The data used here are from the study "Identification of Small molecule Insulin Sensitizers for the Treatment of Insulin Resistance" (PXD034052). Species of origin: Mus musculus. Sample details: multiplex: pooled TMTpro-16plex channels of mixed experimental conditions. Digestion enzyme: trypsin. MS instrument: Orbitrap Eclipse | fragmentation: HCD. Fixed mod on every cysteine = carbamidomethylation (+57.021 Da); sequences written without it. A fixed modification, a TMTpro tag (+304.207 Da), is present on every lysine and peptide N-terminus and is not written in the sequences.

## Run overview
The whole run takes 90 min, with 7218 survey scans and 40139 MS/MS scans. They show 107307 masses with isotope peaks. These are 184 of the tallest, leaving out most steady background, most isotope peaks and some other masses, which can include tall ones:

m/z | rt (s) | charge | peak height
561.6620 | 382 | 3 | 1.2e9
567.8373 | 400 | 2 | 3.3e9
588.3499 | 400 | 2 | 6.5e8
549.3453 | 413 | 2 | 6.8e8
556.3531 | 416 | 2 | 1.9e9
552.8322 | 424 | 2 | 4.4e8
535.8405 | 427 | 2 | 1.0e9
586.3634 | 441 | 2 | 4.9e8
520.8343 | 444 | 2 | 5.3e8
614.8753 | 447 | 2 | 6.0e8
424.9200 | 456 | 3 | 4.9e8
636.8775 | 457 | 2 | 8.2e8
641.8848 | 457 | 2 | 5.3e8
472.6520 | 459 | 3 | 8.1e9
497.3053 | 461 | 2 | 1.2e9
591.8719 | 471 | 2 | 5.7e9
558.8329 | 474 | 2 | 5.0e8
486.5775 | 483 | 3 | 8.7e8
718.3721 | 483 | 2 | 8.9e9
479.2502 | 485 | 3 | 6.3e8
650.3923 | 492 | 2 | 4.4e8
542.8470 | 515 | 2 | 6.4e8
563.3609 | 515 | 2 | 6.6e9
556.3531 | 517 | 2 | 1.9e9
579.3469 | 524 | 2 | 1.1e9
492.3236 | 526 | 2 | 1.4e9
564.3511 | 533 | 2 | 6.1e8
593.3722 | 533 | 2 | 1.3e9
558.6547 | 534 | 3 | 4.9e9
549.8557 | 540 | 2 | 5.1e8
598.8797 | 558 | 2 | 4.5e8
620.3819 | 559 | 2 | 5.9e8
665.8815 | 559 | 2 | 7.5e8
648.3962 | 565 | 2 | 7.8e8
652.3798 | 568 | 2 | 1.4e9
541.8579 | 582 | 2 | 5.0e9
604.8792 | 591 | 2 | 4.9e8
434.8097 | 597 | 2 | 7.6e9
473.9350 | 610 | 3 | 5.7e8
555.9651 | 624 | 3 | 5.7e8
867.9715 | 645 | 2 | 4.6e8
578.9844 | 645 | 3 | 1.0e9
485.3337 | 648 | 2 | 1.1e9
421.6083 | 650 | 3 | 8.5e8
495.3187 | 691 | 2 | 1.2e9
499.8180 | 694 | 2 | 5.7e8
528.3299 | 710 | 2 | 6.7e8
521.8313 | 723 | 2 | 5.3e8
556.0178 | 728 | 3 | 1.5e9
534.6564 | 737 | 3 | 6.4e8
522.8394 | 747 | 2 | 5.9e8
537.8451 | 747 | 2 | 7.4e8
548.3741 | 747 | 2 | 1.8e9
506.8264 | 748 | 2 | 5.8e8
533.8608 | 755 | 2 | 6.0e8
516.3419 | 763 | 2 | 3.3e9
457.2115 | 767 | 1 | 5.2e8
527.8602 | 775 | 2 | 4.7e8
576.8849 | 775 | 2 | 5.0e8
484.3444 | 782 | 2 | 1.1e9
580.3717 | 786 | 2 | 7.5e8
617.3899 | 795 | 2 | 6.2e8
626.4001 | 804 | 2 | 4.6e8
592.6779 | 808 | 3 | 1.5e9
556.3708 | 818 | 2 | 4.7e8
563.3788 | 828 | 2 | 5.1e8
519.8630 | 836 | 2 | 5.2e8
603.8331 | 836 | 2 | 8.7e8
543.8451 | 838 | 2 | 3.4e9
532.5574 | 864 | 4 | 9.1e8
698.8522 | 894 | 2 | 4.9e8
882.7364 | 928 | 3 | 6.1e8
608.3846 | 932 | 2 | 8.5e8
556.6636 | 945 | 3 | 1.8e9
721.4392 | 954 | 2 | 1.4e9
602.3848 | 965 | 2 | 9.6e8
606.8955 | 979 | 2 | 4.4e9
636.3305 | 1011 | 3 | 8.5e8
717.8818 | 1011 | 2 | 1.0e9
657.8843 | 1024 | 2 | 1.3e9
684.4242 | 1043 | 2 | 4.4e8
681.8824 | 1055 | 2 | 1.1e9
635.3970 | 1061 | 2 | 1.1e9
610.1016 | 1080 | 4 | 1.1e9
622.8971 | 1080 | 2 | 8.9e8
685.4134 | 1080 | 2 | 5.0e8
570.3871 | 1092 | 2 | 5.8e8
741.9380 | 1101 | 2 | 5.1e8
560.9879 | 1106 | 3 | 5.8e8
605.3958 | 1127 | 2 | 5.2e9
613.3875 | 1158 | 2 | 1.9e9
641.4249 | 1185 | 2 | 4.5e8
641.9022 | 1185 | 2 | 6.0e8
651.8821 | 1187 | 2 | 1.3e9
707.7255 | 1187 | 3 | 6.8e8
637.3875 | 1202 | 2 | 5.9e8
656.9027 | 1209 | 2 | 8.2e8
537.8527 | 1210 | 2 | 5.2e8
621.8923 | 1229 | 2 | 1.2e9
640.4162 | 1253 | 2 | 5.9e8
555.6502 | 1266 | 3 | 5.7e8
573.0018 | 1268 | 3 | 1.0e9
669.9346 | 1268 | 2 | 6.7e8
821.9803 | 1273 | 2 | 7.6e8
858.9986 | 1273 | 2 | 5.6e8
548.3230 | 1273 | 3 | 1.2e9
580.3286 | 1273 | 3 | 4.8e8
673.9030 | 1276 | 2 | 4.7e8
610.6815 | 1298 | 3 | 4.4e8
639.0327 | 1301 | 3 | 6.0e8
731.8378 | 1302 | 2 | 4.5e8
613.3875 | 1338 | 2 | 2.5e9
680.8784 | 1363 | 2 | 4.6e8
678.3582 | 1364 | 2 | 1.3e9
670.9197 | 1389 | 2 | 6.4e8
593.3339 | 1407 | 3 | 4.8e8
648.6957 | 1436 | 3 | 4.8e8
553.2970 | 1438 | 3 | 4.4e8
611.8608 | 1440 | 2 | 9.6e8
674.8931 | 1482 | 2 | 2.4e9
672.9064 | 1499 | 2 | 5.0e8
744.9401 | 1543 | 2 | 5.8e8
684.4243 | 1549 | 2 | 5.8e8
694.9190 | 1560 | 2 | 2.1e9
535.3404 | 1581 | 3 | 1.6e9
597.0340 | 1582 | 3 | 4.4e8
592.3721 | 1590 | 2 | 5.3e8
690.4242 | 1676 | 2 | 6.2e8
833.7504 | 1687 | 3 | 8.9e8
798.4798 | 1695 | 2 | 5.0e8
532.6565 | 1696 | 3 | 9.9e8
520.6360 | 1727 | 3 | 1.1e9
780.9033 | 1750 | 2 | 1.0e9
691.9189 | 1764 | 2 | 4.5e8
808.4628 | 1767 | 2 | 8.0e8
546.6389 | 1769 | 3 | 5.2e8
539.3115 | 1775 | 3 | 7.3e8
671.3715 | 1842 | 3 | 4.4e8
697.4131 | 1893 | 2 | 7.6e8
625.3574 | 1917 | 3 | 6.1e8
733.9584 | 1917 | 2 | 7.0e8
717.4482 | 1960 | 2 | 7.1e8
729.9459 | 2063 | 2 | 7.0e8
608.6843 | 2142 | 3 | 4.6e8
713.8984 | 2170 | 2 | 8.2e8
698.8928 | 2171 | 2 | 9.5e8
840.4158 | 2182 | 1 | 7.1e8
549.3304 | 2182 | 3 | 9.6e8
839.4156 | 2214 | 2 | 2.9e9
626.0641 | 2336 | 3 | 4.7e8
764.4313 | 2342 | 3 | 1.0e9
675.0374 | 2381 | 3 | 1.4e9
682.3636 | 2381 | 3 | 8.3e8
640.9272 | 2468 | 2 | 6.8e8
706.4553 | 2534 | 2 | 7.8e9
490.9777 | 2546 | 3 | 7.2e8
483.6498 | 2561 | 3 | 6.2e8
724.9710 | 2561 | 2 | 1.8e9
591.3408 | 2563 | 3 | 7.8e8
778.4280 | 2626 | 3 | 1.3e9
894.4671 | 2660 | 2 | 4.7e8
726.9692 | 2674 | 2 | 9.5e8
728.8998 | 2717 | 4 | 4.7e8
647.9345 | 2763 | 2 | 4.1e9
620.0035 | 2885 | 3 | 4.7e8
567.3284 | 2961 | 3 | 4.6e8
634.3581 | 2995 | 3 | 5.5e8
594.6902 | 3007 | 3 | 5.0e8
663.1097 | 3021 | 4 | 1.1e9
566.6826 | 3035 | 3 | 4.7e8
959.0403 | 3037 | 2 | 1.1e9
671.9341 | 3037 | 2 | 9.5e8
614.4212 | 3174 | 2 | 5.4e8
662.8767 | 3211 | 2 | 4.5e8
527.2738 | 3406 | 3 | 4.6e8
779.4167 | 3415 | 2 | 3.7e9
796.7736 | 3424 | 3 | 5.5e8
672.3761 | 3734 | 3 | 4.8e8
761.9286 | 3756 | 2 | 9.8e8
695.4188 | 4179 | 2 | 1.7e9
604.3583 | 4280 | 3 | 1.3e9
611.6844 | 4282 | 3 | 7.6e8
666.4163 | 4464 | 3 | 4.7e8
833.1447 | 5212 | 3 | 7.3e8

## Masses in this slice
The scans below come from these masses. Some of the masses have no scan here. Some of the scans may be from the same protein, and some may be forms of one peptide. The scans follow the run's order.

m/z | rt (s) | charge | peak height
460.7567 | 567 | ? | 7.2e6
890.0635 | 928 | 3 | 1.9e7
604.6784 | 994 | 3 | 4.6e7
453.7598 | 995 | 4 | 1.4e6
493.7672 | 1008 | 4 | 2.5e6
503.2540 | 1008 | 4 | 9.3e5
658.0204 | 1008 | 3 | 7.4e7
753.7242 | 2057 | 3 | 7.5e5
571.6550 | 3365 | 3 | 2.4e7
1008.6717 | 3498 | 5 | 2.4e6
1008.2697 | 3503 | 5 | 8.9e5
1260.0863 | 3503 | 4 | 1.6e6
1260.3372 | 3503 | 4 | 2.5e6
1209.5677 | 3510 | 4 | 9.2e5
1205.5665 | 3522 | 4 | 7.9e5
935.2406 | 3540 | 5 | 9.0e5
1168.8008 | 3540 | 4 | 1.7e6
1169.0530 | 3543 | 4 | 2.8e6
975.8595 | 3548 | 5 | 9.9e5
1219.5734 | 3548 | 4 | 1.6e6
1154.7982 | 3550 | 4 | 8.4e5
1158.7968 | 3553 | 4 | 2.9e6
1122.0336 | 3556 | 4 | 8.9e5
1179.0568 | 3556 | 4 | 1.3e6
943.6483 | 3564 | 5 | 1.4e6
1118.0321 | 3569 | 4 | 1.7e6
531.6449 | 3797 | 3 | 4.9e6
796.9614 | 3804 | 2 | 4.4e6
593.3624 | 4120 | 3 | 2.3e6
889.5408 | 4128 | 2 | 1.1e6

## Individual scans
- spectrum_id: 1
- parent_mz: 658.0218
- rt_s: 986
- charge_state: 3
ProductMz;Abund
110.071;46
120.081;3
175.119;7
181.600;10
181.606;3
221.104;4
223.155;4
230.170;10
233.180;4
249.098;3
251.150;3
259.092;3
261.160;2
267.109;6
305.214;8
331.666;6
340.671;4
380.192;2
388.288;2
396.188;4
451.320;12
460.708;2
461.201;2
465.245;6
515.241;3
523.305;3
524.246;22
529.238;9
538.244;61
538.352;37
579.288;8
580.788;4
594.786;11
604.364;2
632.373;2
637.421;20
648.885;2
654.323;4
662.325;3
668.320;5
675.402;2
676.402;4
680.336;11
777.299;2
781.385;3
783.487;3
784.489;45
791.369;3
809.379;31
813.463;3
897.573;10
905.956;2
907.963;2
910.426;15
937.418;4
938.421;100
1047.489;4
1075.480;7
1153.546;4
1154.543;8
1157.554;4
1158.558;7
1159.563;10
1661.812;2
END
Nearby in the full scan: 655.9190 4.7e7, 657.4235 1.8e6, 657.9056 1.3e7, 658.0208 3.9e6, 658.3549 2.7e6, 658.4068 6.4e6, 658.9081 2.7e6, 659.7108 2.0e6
Candidate peptides:
1. CNTEEHIFVSK (99%)
Peak assignments: imm H = 110.07 | imm F = 120.08 | internal HI-28 = 223.16 | internal EH-18 = 249.10 | internal HI = 251.15 | internal EE = 259.09 | internal IF = 261.16 | internal EH = 267.11 | intact tag = 305.21 | internal EHI = 380.19 | y1 = 451.32 | b1 = 465.25 | b6-18(2+) = 529.24 | b6(2+) = 538.24 | y2 = 538.35 | b2 = 579.29 | b7(2+) = 594.79 | y3 = 637.42 | b3-18 = 662.33 | b8(2+) = 668.32 | b3 = 680.34 | a4 = 781.39 | y4 = 784.49 | b4-18 = 791.37 | b4 = 809.38 | y5 = 897.57 | a5 = 910.43 | b5 = 938.42 | a6 = 1047.49 | b6 = 1075.48

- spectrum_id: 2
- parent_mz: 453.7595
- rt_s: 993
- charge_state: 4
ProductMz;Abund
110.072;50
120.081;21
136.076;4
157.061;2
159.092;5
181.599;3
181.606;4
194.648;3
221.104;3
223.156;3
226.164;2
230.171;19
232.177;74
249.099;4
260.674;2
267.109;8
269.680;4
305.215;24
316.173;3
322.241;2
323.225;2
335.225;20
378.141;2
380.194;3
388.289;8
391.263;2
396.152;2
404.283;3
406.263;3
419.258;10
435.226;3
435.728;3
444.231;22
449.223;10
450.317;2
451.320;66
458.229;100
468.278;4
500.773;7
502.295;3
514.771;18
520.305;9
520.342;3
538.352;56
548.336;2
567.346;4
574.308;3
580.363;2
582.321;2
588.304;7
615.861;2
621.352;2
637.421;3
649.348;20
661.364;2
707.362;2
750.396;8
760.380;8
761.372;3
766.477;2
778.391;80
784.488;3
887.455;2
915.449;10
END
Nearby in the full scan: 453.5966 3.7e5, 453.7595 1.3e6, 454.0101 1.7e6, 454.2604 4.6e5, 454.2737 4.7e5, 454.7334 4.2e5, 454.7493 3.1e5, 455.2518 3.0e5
Against scan 1, this peptide measures about 160.03 Da lighter. Shared peaks include scan 1's y1, y2, y3 and y4. Moved by the same mass: that scan's b2 to 419.26 (b1 here), b3 to 520.31 (b2 here), b4 to 649.35 (b3 here), b5 to 778.39 (b4 here), b6 to 915.45 (b5 here).
Candidate peptides:
1. NTEEHIFVSK (99%)
Peak assignments: imm H = 110.07 | imm F = 120.08 | y1(2+) = 226.16 | internal EH-18 = 249.10 | y2-18(2+) = 260.67 | internal EH = 267.11 | y2(2+) = 269.68 | intact tag = 305.22 | internal EEH-18 = 378.14 | internal EHI = 380.19 | a1 = 391.26 | internal EEH = 396.15 | b1 = 419.26 | b5-18(2+) = 449.22 | y1 = 451.32 | b5(2+) = 458.23 | b2-18 = 502.30 | b6(2+) = 514.77 | b2 = 520.31 | y2-18 = 520.34 | y2 = 538.35 | b7(2+) = 588.30 | a3 = 621.35 | y3 = 637.42 | b3 = 649.35 | a4 = 750.40 | b4-18 = 760.38 | y4-18 = 766.48 | b4 = 778.39 | y4 = 784.49 | a5 = 887.46 | b5 = 915.45

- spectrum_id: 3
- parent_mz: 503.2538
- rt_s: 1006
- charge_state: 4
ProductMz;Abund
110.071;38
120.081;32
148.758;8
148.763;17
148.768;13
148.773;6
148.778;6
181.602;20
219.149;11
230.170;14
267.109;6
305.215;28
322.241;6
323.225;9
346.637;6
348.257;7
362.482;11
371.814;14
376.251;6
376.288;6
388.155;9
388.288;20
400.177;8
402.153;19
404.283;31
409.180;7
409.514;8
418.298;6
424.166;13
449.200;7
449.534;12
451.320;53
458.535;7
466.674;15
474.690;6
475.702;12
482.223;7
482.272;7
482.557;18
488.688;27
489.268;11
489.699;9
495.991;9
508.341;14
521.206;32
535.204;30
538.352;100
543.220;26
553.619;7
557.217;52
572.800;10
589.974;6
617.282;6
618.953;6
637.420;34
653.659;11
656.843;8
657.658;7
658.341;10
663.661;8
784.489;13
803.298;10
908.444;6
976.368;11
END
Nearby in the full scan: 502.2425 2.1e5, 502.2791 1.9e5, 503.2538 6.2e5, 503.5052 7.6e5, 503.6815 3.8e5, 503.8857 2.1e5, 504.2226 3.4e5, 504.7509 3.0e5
Against scan 1, the neutral mass is about 37.94 Da heavier. The peaks in common include scan 1's y1, y2, y3 and y4. Moved by the same mass, divided by the ion's charge: that scan's b5 to 976.37, b6(2+) to 557.22.
Candidate peptides:
1. CNTEEHIFVSK plus a calcium ion in place of two protons (+37.947 Da), site not determined (90%)
Peak assignments: imm H = 110.07 | imm F = 120.08 | intact tag = 305.22 | y1 = 451.32 | y2 = 538.35 | b6(2+) = 557.22 | y3 = 637.42 | y4 = 784.49 | b5 = 976.37

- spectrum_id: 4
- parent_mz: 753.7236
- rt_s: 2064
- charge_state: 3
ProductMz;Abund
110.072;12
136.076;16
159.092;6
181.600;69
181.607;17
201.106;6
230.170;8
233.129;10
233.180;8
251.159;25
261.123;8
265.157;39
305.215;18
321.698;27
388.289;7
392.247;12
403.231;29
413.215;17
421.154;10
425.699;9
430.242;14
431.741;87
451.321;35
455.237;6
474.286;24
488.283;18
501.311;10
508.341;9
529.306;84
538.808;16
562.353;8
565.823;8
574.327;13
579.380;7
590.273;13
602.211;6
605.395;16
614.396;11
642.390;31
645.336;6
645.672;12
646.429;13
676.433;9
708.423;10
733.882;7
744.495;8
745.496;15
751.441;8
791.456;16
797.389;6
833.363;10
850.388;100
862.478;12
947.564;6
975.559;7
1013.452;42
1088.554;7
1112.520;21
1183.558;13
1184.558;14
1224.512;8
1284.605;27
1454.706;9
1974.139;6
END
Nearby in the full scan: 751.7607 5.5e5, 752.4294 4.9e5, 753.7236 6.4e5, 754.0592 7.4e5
Candidate peptides:
1. SHLYGITAVYPYCPTGR (99%)
Peak assignments: imm H = 110.07 | imm Y = 136.08 | internal YP-28 = 233.13 | internal YP = 261.12 | b2(2+) = 265.16 | intact tag = 305.22 | b3(2+) = 321.70 | b1 = 392.25 | b4(2+) = 403.23 | y4-17 = 413.22 | internal PYC = 421.15 | y7(2+) = 425.70 | y4 = 430.24 | b5(2+) = 431.74 | b6(2+) = 488.28 | a2 = 501.31 | b2 = 529.31 | b7(2+) = 538.81 | b8(2+) = 574.33 | y5 = 590.27 | a3 = 614.40 | b3 = 642.39 | y7-17 = 833.36 | y7 = 850.39 | b5 = 862.48 | a6 = 947.56 | b6 = 975.56 | y8 = 1013.45 | y9 = 1112.52 | y10 = 1183.56 | y10 isotope = 1184.56 | y11 = 1284.61 | y13 = 1454.71

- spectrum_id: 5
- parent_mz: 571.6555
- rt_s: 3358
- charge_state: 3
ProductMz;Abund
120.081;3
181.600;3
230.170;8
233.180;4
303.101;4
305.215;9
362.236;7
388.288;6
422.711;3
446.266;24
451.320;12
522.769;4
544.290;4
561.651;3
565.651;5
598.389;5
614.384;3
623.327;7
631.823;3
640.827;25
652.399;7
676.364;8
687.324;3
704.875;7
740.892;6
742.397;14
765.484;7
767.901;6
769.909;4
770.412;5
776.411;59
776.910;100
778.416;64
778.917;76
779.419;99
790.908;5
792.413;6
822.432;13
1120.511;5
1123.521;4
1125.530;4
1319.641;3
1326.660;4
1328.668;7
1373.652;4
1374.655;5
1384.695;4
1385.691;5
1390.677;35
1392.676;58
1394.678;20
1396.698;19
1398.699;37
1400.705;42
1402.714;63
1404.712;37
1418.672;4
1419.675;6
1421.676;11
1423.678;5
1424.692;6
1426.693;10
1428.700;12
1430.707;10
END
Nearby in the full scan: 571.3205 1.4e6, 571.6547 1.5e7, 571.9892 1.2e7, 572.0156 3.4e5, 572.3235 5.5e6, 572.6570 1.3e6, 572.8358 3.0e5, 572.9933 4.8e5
Candidate peptides: none found

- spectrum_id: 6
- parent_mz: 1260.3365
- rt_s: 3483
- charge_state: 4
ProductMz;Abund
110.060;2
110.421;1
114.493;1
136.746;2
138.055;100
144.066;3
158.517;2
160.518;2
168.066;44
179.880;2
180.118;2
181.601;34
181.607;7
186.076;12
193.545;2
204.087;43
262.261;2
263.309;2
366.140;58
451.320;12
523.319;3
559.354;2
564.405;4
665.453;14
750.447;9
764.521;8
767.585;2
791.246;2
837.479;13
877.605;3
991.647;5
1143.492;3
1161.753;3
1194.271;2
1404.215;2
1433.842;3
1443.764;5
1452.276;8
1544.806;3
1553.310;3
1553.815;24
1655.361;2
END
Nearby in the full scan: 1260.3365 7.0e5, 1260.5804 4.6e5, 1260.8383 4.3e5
Candidate peptides:
1. AFNISPNDTSSGSCGINLVTLK carrying about 2134 Da of N-glycan of unsettled composition, taking the precursor as the M+1 isotope peak (90%)
Peak assignments: HexNAc fragment = 138.06 | HexNAc fragment = 144.07 | HexNAc-2H2O = 168.07 | HexNAc-H2O = 186.08 | HexNAc = 204.09 | HexHexNAc = 366.14 | y1 = 451.32 | b2 = 523.32 | y2 = 564.41 | y3 = 665.45 | b4 = 750.45 | y4 = 764.52 | b5 = 837.48 | y5 = 877.61 | y6 = 991.65 | y8 = 1161.75 | Y0(2+) = 1452.28 | Y1(2+) = 1553.82 | Y2(2+) = 1655.36

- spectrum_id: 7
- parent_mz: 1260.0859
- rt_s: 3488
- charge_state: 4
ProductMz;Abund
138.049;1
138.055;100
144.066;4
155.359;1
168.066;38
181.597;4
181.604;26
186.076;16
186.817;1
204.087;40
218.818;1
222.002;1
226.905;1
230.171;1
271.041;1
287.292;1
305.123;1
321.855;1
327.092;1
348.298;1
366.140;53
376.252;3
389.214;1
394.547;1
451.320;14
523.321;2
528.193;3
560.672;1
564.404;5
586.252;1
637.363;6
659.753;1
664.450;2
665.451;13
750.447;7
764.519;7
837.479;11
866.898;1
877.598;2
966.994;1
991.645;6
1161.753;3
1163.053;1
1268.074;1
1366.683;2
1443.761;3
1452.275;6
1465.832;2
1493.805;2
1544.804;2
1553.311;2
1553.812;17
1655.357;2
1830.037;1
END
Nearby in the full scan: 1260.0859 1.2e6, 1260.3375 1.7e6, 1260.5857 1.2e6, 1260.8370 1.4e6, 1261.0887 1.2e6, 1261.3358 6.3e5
Candidate peptides:
1. AFNISPNDTSSGSCGINLVTLK plus an N-glycan near 2134 Da; its composition is open (90%)
Peak assignments: HexNAc fragment = 138.06 | HexNAc fragment = 144.07 | HexNAc-2H2O = 168.07 | HexNAc-H2O = 186.08 | HexNAc = 204.09 | HexHexNAc = 366.14 | b1 = 376.25 | y1 = 451.32 | b2 = 523.32 | Hex2HexNAc = 528.19 | y2 = 564.40 | b3 = 637.36 | y3 = 665.45 | b4 = 750.45 | y4 = 764.52 | b5 = 837.48 | y5 = 877.60 | y6 = 991.65 | y8 = 1161.75 | Y0(2+) = 1452.28 | y11 = 1465.83 | Y1(2+) = 1553.81 | Y2(2+) = 1655.36

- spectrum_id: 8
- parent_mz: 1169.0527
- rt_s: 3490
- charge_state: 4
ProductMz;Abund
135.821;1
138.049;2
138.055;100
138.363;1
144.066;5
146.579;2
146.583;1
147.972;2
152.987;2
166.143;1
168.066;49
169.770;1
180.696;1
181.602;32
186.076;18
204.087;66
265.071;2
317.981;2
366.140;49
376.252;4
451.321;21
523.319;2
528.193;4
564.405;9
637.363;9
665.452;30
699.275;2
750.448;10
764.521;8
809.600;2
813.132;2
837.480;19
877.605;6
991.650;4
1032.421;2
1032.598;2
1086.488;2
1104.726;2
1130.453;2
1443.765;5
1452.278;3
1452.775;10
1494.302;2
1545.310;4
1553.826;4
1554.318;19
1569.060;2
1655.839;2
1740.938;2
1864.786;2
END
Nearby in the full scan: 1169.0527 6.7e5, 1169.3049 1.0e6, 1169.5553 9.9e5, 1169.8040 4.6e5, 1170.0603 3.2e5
Candidate peptides:
1. AFNISPNDTSSGSCGINLVTLK plus an N-glycan near 1769 Da; its composition is open, taking the precursor as the M+1 isotope peak (90%)
Peak assignments: HexNAc fragment = 138.06 | HexNAc fragment = 144.07 | HexNAc-2H2O = 168.07 | HexNAc-H2O = 186.08 | HexNAc = 204.09 | HexHexNAc = 366.14 | b1 = 376.25 | y1 = 451.32 | b2 = 523.32 | Hex2HexNAc = 528.19 | y2 = 564.41 | b3 = 637.36 | y3 = 665.45 | b4 = 750.45 | y4 = 764.52 | b5 = 837.48 | y5 = 877.61 | y6 = 991.65 | y7 = 1104.73 | Y0(2+) = 1452.28 | Y0(2+) isotope = 1452.78 | Y1(2+) = 1553.83 | y14 = 1740.94

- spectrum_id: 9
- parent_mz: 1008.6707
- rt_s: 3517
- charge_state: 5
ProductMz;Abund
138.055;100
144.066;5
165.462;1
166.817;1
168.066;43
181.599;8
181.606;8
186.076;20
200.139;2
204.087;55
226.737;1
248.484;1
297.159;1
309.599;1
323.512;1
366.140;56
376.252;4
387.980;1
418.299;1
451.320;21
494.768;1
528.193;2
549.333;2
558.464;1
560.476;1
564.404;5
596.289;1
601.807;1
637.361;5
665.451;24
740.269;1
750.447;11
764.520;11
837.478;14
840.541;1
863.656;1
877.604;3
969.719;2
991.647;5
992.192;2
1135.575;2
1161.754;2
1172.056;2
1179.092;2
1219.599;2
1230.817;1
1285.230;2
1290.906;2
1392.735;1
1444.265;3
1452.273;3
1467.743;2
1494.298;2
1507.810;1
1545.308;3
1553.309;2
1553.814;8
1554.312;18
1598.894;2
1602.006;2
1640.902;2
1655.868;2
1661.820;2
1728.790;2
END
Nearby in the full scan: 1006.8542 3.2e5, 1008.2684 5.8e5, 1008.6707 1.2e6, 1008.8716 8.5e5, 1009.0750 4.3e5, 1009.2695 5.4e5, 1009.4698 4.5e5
Candidate peptides:
1. AFNISPNDTSSGSCGINLVTLK carrying about 2134 Da of N-glycan of unsettled composition, taking the precursor as the M+2 isotope peak (90%)
Peak assignments: HexNAc fragment = 138.06 | HexNAc fragment = 144.07 | HexNAc-2H2O = 168.07 | HexNAc-H2O = 186.08 | HexNAc = 204.09 | HexHexNAc = 366.14 | b1 = 376.25 | y1 = 451.32 | Hex2HexNAc = 528.19 | y2 = 564.40 | b3 = 637.36 | y3 = 665.45 | b4 = 750.45 | y4 = 764.52 | b5 = 837.48 | y5 = 877.60 | y6 = 991.65 | y8 = 1161.75 | Y0(2+) = 1452.27 | Y1(2+) = 1553.81 | Y1(2+) isotope = 1554.31

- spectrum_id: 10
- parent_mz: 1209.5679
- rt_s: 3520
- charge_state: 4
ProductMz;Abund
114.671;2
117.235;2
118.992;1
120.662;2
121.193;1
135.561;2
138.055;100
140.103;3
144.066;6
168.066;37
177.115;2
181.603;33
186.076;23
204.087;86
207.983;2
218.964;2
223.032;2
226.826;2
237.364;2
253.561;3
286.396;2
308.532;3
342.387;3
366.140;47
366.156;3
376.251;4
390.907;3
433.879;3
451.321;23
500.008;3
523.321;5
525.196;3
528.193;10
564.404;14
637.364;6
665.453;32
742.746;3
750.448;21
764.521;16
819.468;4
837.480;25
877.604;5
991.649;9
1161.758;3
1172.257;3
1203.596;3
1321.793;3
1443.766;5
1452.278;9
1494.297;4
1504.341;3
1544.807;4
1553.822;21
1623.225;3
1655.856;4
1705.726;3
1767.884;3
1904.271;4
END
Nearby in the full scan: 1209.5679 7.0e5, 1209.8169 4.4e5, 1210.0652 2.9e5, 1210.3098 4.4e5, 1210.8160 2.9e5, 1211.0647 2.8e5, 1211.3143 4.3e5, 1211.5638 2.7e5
Candidate peptides:
1. AFNISPNDTSSGSCGINLVTLK carrying about 1931 Da of N-glycan of unsettled composition, taking the precursor as the M+1 isotope peak (90%)
Peak assignments: HexNAc fragment = 138.06 | HexNAc fragment = 144.07 | HexNAc-2H2O = 168.07 | HexNAc-H2O = 186.08 | HexNAc = 204.09 | HexHexNAc = 366.14 | b1 = 376.25 | y1 = 451.32 | b2 = 523.32 | Hex2HexNAc = 528.19 | y2 = 564.40 | b3 = 637.36 | y3 = 665.45 | b4 = 750.45 | y4 = 764.52 | b5-18 = 819.47 | b5 = 837.48 | y5 = 877.60 | y6 = 991.65 | y8 = 1161.76 | y9 = 1321.79 | Y0(2+) = 1452.28 | Y1(2+) = 1553.82

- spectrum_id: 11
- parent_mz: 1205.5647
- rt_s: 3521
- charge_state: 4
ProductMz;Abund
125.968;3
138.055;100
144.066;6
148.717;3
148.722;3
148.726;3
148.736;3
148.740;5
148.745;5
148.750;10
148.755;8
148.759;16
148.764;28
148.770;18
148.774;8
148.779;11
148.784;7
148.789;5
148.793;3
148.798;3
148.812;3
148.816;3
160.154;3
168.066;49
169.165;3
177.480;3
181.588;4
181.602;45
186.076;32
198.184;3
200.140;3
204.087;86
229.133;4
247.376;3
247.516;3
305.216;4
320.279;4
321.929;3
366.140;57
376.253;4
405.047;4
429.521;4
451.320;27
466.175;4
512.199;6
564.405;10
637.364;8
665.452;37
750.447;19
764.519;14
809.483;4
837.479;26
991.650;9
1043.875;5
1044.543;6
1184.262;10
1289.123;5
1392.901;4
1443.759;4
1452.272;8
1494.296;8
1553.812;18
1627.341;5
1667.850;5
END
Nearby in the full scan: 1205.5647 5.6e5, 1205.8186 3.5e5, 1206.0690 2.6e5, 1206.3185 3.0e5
Candidate peptides:
1. AFNISPNDTSSGSCGINLVTLK carrying about 1915 Da of N-glycan of unsettled composition, taking the precursor as the M+1 isotope peak (90%)
Peak assignments: HexNAc fragment = 138.06 | HexNAc fragment = 144.07 | HexNAc-2H2O = 168.07 | HexNAc-H2O = 186.08 | HexNAc = 204.09 | intact tag = 305.22 | HexHexNAc = 366.14 | b1 = 376.25 | y1 = 451.32 | HexHexNAcFuc = 512.20 | y2 = 564.41 | b3 = 637.36 | y3 = 665.45 | b4 = 750.45 | y4 = 764.52 | a5 = 809.48 | b5 = 837.48 | y6 = 991.65 | Y0(2+) = 1452.27 | Y1(2+) = 1553.81

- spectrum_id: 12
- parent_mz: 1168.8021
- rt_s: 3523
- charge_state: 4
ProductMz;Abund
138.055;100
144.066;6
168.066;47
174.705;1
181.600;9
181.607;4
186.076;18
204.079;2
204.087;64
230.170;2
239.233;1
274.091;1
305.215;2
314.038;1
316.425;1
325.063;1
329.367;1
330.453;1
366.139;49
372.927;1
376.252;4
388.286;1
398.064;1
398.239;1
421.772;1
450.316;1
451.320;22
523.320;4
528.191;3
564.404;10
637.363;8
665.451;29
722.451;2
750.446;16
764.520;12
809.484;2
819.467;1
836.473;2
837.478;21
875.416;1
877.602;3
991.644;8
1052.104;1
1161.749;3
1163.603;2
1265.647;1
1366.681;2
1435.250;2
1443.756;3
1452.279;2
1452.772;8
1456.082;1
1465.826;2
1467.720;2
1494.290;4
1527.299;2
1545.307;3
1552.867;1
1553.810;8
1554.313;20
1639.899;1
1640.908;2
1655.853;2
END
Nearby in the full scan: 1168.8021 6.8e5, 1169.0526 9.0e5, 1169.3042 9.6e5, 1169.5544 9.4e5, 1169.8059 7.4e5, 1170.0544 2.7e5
Candidate peptides:
1. AFNISPNDTSSGSCGINLVTLK plus an N-glycan near 1769 Da; its composition is open (90%)
Peak assignments: HexNAc fragment = 138.06 | HexNAc fragment = 144.07 | HexNAc-2H2O = 168.07 | HexNAc-H2O = 186.08 | HexNAc = 204.09 | intact tag = 305.22 | HexHexNAc = 366.14 | b1 = 376.25 | internal GINL = 398.24 | y1 = 451.32 | b2 = 523.32 | Hex2HexNAc = 528.19 | y2 = 564.40 | b3 = 637.36 | y3 = 665.45 | a4 = 722.45 | b4 = 750.45 | y4 = 764.52 | a5 = 809.48 | b5-18 = 819.47 | b5 = 837.48 | y5 = 877.60 | y6 = 991.64 | y8 = 1161.75 | b8 = 1163.60 | Y0(2+) = 1452.28 | y11 = 1465.83 | y12 = 1552.87 | Y1(2+) = 1553.81 | Y1(2+) isotope = 1554.31 | y13 = 1639.90 | y13 isotope = 1640.91

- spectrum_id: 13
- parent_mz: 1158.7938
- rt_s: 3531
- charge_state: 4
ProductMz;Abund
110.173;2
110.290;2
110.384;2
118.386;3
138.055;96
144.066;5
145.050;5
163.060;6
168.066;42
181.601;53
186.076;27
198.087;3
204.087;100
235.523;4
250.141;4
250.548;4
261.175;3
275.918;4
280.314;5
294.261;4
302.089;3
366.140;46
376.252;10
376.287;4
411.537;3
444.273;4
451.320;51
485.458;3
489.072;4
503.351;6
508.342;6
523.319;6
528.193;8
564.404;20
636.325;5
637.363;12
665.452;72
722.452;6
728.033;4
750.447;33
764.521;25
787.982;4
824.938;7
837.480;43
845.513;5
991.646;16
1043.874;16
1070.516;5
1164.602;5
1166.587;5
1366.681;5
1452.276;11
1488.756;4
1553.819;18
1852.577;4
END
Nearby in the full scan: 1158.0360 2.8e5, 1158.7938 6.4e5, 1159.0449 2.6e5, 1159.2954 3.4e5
Candidate peptides:
1. AFNISPNDTSSGSCGINLVTLK plus an N-glycan near 1728 Da; its composition is open, taking the precursor as the M+1 isotope peak (90%)
Peak assignments: HexNAc fragment = 138.06 | HexNAc fragment = 144.07 | HexNAc-2H2O = 168.07 | HexNAc-H2O = 186.08 | HexNAc = 204.09 | HexHexNAc = 366.14 | b1 = 376.25 | y1 = 451.32 | b2 = 523.32 | Hex2HexNAc = 528.19 | y2 = 564.40 | b3 = 637.36 | y3 = 665.45 | a4 = 722.45 | b4 = 750.45 | y4 = 764.52 | b5 = 837.48 | y6 = 991.65 | Y0(2+) = 1452.28 | Y1(2+) = 1553.82

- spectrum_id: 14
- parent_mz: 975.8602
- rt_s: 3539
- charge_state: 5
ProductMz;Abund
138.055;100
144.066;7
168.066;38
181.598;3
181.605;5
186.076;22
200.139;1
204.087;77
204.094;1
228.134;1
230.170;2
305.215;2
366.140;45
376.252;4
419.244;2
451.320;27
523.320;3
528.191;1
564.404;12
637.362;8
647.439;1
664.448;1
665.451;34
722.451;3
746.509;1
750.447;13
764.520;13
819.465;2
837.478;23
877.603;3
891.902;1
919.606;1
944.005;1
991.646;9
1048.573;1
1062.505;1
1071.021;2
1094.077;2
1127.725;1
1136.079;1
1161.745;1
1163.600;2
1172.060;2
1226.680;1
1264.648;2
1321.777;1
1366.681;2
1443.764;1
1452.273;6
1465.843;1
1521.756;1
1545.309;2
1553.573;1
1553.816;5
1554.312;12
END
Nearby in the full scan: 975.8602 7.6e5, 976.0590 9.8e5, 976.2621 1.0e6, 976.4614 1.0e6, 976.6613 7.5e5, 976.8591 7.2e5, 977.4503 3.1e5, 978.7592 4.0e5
Candidate peptides:
1. AFNISPNDTSSGSCGINLVTLK carrying about 1972 Da of N-glycan of unsettled composition (90%)
Peak assignments: HexNAc fragment = 138.06 | HexNAc fragment = 144.07 | HexNAc-2H2O = 168.07 | HexNAc-H2O = 186.08 | internal NI-28 = 200.14 | HexNAc = 204.09 | internal NI = 228.13 | intact tag = 305.22 | HexHexNAc = 366.14 | b1 = 376.25 | y1 = 451.32 | b2 = 523.32 | Hex2HexNAc = 528.19 | y2 = 564.40 | b3 = 637.36 | y3-18 = 647.44 | y3 = 665.45 | a4 = 722.45 | y4-18 = 746.51 | b4 = 750.45 | y4 = 764.52 | b5-18 = 819.47 | b5 = 837.48 | y5 = 877.60 | y6 = 991.65 | b7 = 1048.57 | y8 = 1161.75 | b8 = 1163.60 | b9 = 1264.65 | y9 = 1321.78 | Y0(2+) = 1452.27 | y11 = 1465.84 | Y1(2+) = 1553.82 | Y1(2+) isotope = 1554.31

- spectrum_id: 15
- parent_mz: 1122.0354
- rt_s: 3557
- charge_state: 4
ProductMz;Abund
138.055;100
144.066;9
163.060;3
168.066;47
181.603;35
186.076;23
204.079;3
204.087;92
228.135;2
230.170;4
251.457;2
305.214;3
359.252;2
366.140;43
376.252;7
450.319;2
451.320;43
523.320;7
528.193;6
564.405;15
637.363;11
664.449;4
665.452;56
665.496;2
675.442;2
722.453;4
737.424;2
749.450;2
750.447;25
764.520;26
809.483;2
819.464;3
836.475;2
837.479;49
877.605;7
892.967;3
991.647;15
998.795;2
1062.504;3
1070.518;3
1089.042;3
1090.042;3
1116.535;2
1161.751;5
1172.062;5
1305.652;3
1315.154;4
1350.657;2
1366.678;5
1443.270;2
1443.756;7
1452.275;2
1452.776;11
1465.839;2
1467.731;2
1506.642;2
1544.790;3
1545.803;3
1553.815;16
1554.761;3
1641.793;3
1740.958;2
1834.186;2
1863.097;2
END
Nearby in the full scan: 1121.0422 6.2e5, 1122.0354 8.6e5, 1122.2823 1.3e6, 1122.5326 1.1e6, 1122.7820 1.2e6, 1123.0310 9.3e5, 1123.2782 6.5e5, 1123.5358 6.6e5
Candidate peptides:
1. AFNISPNDTSSGSCGINLVTLK with an N-glycan of composition HexNAc3Hex6 (+1581.555 Da) (unlocalised) (90%)
Peak assignments: HexNAc fragment = 138.06 | HexNAc fragment = 144.07 | HexNAc-2H2O = 168.07 | HexNAc-H2O = 186.08 | HexNAc = 204.09 | internal NI = 228.14 | intact tag = 305.21 | HexHexNAc = 366.14 | b1 = 376.25 | y1 = 451.32 | b2 = 523.32 | Hex2HexNAc = 528.19 | y2 = 564.41 | b3 = 637.36 | y3 = 665.45 | a4 = 722.45 | b4 = 750.45 | y4 = 764.52 | a5 = 809.48 | b5-18 = 819.46 | b5 = 837.48 | y5 = 877.61 | y6 = 991.65 | y8 = 1161.75 | Y0(2+) = 1452.28 | y11 = 1465.84 | Y1(2+) = 1553.82 | y14 = 1740.96

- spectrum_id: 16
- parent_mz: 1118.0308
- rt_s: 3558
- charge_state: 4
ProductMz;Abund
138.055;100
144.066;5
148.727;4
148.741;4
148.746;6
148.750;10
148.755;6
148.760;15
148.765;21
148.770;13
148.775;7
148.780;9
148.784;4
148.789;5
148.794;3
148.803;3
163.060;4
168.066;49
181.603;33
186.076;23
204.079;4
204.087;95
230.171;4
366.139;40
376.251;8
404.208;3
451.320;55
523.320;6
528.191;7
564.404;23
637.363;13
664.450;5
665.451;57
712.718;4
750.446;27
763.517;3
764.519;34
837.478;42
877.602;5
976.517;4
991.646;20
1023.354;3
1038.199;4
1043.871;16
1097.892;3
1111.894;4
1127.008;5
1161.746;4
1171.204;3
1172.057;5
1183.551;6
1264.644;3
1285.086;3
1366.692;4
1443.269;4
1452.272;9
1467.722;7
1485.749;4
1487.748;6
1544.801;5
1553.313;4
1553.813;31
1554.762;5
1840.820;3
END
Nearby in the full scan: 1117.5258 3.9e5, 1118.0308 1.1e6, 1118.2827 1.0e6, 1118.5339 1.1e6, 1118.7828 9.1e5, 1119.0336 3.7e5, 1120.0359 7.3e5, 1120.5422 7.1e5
Candidate peptides:
1. AFNISPNDTSSGSCGINLVTLK carrying about 1566 Da of N-glycan of unsettled composition (90%)
Peak assignments: HexNAc fragment = 138.06 | HexNAc fragment = 144.07 | HexNAc-2H2O = 168.07 | HexNAc-H2O = 186.08 | HexNAc = 204.09 | HexHexNAc = 366.14 | b1 = 376.25 | y1 = 451.32 | b2 = 523.32 | Hex2HexNAc = 528.19 | y2 = 564.40 | b3 = 637.36 | y3 = 665.45 | b4 = 750.45 | y4 = 764.52 | b5 = 837.48 | y5 = 877.60 | y6 = 991.65 | y8 = 1161.75 | b9 = 1264.64 | Y0(2+) = 1452.27 | Y1(2+) = 1553.81

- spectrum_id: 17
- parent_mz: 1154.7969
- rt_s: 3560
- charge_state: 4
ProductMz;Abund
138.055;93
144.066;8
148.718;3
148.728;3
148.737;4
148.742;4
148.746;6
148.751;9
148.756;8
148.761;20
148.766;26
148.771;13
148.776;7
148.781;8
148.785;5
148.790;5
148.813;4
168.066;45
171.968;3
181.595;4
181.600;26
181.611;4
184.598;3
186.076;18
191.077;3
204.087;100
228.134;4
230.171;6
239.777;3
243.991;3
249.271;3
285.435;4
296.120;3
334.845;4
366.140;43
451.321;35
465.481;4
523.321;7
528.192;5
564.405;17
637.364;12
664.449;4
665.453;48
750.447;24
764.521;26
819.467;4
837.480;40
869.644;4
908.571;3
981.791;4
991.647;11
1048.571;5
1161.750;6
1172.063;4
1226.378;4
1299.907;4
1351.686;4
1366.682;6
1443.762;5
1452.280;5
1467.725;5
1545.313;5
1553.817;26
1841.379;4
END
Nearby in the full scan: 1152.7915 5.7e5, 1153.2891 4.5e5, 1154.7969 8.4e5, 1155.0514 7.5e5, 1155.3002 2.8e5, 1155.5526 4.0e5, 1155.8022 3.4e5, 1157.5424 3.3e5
Candidate peptides:
1. AFNISPNDTSSGSCGINLVTLK plus an N-glycan near 1712 Da; its composition is open, taking the precursor as the M+1 isotope peak (90%)
Peak assignments: HexNAc fragment = 138.06 | HexNAc fragment = 144.07 | HexNAc-2H2O = 168.07 | HexNAc-H2O = 186.08 | HexNAc = 204.09 | internal NI = 228.13 | HexHexNAc = 366.14 | y1 = 451.32 | b2 = 523.32 | Hex2HexNAc = 528.19 | y2 = 564.41 | b3 = 637.36 | y3 = 665.45 | b4 = 750.45 | y4 = 764.52 | b5-18 = 819.47 | b5 = 837.48 | y6 = 991.65 | b7 = 1048.57 | y8 = 1161.75 | b10 = 1351.69 | Y0(2+) = 1452.28 | Y1(2+) = 1553.82

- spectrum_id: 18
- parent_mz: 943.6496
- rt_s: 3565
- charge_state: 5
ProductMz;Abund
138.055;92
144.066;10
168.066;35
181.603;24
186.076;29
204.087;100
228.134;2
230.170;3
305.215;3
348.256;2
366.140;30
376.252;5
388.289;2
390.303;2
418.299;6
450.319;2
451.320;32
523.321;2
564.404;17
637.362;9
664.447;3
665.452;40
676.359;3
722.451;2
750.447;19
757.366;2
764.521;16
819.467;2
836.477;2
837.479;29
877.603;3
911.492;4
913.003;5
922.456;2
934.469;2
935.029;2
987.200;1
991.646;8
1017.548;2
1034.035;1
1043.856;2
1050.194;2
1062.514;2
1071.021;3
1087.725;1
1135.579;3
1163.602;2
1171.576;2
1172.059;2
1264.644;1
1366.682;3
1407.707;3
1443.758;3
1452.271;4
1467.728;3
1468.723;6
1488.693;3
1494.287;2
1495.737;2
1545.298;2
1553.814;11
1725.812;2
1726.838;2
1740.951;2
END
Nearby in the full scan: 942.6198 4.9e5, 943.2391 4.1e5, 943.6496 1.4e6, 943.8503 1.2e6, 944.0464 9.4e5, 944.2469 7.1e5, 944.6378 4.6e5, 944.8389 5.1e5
Candidate peptides:
1. AFNISPNDTSSGSCGINLVTLK with an N-glycan of about 1810 Da, composition not settled, taking the precursor as the M+1 isotope peak (90%)
Peak assignments: HexNAc fragment = 138.06 | HexNAc fragment = 144.07 | HexNAc-2H2O = 168.07 | HexNAc-H2O = 186.08 | HexNAc = 204.09 | internal NI = 228.13 | intact tag = 305.22 | a1 = 348.26 | HexHexNAc = 366.14 | b1 = 376.25 | y1 = 451.32 | b2 = 523.32 | y2 = 564.40 | b3 = 637.36 | y3 = 665.45 | a4 = 722.45 | b4 = 750.45 | y4 = 764.52 | b5-18 = 819.47 | b5 = 837.48 | y5 = 877.60 | y6 = 991.65 | y17(2+) = 1034.04 | b8 = 1163.60 | b9 = 1264.64 | Y0(2+) = 1452.27 | b12 = 1495.74 | Y1(2+) = 1553.81 | y14 = 1740.95

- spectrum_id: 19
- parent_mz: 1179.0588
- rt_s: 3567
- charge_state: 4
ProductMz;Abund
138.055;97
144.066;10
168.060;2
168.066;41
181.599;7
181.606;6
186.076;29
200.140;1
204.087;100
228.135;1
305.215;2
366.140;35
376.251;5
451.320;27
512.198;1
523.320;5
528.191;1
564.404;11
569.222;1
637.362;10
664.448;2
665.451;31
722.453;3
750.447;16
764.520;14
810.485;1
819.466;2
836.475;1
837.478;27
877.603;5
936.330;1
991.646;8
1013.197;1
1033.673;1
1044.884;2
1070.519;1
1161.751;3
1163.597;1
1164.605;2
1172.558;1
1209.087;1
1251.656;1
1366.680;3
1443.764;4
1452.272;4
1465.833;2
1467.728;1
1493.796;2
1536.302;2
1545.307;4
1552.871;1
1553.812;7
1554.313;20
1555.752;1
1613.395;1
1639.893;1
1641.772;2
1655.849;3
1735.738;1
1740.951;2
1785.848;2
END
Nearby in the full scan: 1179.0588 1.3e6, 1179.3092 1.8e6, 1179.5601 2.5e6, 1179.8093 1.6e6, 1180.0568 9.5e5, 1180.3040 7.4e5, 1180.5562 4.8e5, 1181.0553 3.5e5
Candidate peptides:
1. AFNISPNDTSSGSCGINLVTLK + an N-glycan of composition HexNAc5Hex4Fuc1 (+1809.666 Da) (site open) (90%)
Peak assignments: HexNAc fragment = 138.06 | HexNAc fragment = 144.07 | HexNAc-2H2O = 168.07 | HexNAc-H2O = 186.08 | internal NI-28 = 200.14 | HexNAc = 204.09 | internal NI = 228.14 | intact tag = 305.22 | HexHexNAc = 366.14 | b1 = 376.25 | y1 = 451.32 | HexHexNAcFuc = 512.20 | b2 = 523.32 | Hex2HexNAc = 528.19 | y2 = 564.40 | b3 = 637.36 | y3 = 665.45 | a4 = 722.45 | b4 = 750.45 | y4 = 764.52 | b5-18 = 819.47 | b5 = 837.48 | y5 = 877.60 | y6 = 991.65 | y8 = 1161.75 | b8 = 1163.60 | b8 isotope = 1164.61 | Y0(2+) = 1452.27 | y11 = 1465.83 | y12 = 1552.87 | Y1(2+) = 1553.81 | Y1(2+) isotope = 1554.31 | y13 = 1639.89 | y14 = 1740.95

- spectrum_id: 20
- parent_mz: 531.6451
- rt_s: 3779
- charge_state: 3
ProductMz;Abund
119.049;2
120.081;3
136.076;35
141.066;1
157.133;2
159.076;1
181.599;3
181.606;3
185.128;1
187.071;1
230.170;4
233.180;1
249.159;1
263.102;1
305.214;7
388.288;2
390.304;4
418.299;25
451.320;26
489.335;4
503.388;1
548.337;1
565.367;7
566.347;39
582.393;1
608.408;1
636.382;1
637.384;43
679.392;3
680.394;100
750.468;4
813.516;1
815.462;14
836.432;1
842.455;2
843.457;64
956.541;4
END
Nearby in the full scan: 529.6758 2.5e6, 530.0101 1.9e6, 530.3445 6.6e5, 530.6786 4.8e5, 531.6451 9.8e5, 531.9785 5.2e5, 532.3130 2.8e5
Candidate peptides:
1. LFDYLADK (99%)
Peak assignments: imm F = 120.08 | imm Y = 136.08 | internal LA-28 = 157.13 | internal AD-28 = 159.08 | internal LA = 185.13 | internal AD = 187.07 | internal FD = 263.10 | intact tag = 305.21 | a1 = 390.30 | b1 = 418.30 | y1 = 451.32 | y2-18 = 548.34 | b2 = 565.37 | y2 = 566.35 | y3 = 637.38 | b3 = 680.39 | y4 = 750.47 | a4 = 815.46 | b4 = 843.46 | b5 = 956.54

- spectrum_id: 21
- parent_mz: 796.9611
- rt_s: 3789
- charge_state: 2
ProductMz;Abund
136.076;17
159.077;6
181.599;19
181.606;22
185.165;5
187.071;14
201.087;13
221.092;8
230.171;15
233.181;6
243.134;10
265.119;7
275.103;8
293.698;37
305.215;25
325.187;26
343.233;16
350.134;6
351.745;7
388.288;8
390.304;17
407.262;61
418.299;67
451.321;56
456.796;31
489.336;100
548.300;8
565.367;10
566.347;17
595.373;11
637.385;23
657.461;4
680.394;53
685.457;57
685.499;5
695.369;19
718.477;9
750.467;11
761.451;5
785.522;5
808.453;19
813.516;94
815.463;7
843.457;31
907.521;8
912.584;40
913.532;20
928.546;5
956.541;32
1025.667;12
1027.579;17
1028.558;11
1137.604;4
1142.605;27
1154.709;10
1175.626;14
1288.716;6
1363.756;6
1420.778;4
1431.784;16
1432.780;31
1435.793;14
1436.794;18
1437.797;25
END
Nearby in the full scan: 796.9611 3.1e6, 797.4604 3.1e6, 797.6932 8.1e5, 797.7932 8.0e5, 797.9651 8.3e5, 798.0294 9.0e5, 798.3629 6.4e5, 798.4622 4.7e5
The same neutral mass as scan 20, in a different charge state and at about the same time. Recurring here: that scan's b2, b3, b4, b5, y1, y2, y3 and y4.
Candidate peptides:
1. LFDYLADK (99%)
Peak assignments: imm Y = 136.08 | intact tag = 305.22 | a1 = 390.30 | b1 = 418.30 | y1 = 451.32 | b2 = 565.37 | y2 = 566.35 | y3 = 637.39 | b3 = 680.39 | y4 = 750.47 | a4 = 815.46 | b4 = 843.46 | y5 = 913.53 | a5 = 928.55 | b5 = 956.54 | b6 = 1027.58 | y6 = 1028.56 | b7 = 1142.61 | y7 = 1175.63

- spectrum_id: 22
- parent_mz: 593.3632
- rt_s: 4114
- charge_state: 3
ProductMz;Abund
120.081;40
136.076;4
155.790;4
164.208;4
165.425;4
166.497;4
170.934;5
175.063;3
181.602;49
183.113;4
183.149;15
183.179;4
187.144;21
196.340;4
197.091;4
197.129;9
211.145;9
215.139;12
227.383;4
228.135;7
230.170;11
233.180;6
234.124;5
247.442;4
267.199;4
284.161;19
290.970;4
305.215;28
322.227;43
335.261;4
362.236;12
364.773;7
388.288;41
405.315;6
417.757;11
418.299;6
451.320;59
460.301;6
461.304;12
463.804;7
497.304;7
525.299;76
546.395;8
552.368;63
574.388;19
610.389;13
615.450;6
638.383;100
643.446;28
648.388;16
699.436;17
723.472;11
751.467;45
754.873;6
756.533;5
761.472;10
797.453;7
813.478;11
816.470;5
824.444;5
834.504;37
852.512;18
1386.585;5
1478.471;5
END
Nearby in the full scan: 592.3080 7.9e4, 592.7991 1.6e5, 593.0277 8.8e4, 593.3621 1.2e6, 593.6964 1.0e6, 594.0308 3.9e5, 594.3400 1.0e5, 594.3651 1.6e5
Candidate peptides:
1. GYLLTLNFTK (99%)
Peak assignments: imm F = 120.08 | imm Y = 136.08 | internal LT-28 = 187.14 | internal LT-18 = 197.13 | internal LT = 215.14 | internal LN = 228.14 | intact tag = 305.22 | b1 = 362.24 | y1 = 451.32 | a2 = 497.30 | b2 = 525.30 | y2 = 552.37 | a3 = 610.39 | b3 = 638.38 | y3 = 699.44 | a4 = 723.47 | b4 = 751.47 | y4 = 813.48 | b5-18 = 834.50 | b5 = 852.51

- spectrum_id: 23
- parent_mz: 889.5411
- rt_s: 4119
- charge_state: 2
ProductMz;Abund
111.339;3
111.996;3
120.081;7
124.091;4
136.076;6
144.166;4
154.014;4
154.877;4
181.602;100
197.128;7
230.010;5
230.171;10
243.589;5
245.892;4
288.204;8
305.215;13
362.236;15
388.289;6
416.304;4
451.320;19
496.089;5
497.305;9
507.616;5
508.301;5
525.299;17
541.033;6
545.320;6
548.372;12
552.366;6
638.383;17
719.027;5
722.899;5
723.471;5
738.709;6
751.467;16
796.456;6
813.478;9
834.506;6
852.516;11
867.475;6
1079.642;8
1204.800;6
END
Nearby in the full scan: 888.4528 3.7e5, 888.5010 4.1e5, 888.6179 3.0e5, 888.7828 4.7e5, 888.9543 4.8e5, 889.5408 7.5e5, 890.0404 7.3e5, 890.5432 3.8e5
Same neutral mass as scan 22, at another charge and at about the same time. Recurring here: that scan's b1, b2, b3, b4, b5, y1, y2 and y4.
Candidate peptides:
1. GYLLTLNFTK (99%)
Peak assignments: imm F = 120.08 | imm Y = 136.08 | intact tag = 305.22 | b1 = 362.24 | y1 = 451.32 | a2 = 497.31 | b2 = 525.30 | y2 = 552.37 | b3 = 638.38 | a4 = 723.47 | b4 = 751.47 | y4-17 = 796.46 | y4 = 813.48 | b5-18 = 834.51 | b5 = 852.52 | b7 = 1079.64

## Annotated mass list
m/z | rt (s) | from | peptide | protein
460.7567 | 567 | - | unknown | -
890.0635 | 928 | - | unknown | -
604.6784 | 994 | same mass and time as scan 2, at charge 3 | NTEEHIFVSK | Lamp1
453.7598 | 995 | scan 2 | NTEEHIFVSK | Lamp1
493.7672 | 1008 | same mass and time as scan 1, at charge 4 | CNTEEHIFVSK | Lamp1
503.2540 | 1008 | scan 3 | CNTEEHIFVSK and a calcium ion in place of two protons (+37.947 Da), position not fixed by the fragments | Lamp1
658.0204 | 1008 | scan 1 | CNTEEHIFVSK | Lamp1
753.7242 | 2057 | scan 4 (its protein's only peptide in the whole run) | SHLYGITAVYPYCPTGR | Nid2 (rests on one peptide)
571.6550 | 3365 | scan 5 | unknown | -
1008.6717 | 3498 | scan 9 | AFNISPNDTSSGSCGINLVTLK, glycosylated (about 2134 Da of glycan, composition uncertain), taking the precursor as the M+2 isotope peak | Lamp1
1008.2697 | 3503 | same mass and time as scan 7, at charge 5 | AFNISPNDTSSGSCGINLVTLK, glycosylated (about 2134 Da of glycan, composition uncertain) | Lamp1
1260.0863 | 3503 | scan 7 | AFNISPNDTSSGSCGINLVTLK, glycosylated (about 2134 Da of glycan, composition uncertain) | Lamp1
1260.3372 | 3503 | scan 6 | AFNISPNDTSSGSCGINLVTLK carrying about 2134 Da of N-glycan of unsettled composition, taking the precursor as the M+1 isotope peak | Lamp1
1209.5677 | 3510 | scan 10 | AFNISPNDTSSGSCGINLVTLK carrying about 1931 Da of N-glycan of unsettled composition, taking the precursor as the M+1 isotope peak | Lamp1
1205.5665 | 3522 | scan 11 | AFNISPNDTSSGSCGINLVTLK with an N-glycan of about 1915 Da, composition not settled, taking the precursor as the M+1 isotope peak | Lamp1
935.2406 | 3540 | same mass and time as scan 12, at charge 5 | AFNISPNDTSSGSCGINLVTLK with an N-glycan of about 1769 Da, composition not settled | Lamp1
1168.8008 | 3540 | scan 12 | AFNISPNDTSSGSCGINLVTLK carrying about 1769 Da of N-glycan of unsettled composition | Lamp1
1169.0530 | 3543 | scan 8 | AFNISPNDTSSGSCGINLVTLK, glycosylated (about 1769 Da of glycan, composition uncertain), taking the precursor as the M+1 isotope peak | Lamp1
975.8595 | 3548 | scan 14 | AFNISPNDTSSGSCGINLVTLK with an N-glycan of about 1972 Da, composition not settled | Lamp1
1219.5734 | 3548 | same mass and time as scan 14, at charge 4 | AFNISPNDTSSGSCGINLVTLK carrying about 1972 Da of N-glycan of unsettled composition | Lamp1
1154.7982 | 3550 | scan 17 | AFNISPNDTSSGSCGINLVTLK carrying about 1712 Da of N-glycan of unsettled composition, taking the precursor as the M+1 isotope peak | Lamp1
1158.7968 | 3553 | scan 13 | AFNISPNDTSSGSCGINLVTLK with an N-glycan of about 1728 Da, composition not settled, taking the precursor as the M+1 isotope peak | Lamp1
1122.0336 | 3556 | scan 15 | AFNISPNDTSSGSCGINLVTLK, carrying an N-glycan of composition HexNAc3Hex6 (+1581.555 Da) at an undetermined site | Lamp1
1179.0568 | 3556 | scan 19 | AFNISPNDTSSGSCGINLVTLK, carrying an N-glycan of composition HexNAc5Hex4Fuc1 (+1809.666 Da) at an undetermined site | Lamp1
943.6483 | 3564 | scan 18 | AFNISPNDTSSGSCGINLVTLK with an N-glycan of about 1810 Da, composition not settled, taking the precursor as the M+1 isotope peak | Lamp1
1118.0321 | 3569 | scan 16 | AFNISPNDTSSGSCGINLVTLK carrying about 1566 Da of N-glycan of unsettled composition | Lamp1
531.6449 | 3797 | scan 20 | LFDYLADK | Eif3e
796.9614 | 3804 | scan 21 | LFDYLADK | Eif3e
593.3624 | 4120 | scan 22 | GYLLTLNFTK | Lamp1
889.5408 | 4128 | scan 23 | GYLLTLNFTK | Lamp1

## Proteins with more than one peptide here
- Scans 1, 2, 3, 6, 7, 8, 9, 10, 11, 12, 13, 14, 15, 16, 17, 18, 19, 22 and 23: 4 peptides of Lysosome-associated membrane glycoprotein 1 (Lamp1, P11438). These scans cover residues 91-100, 246-267 and 327-337 of its 406 residues.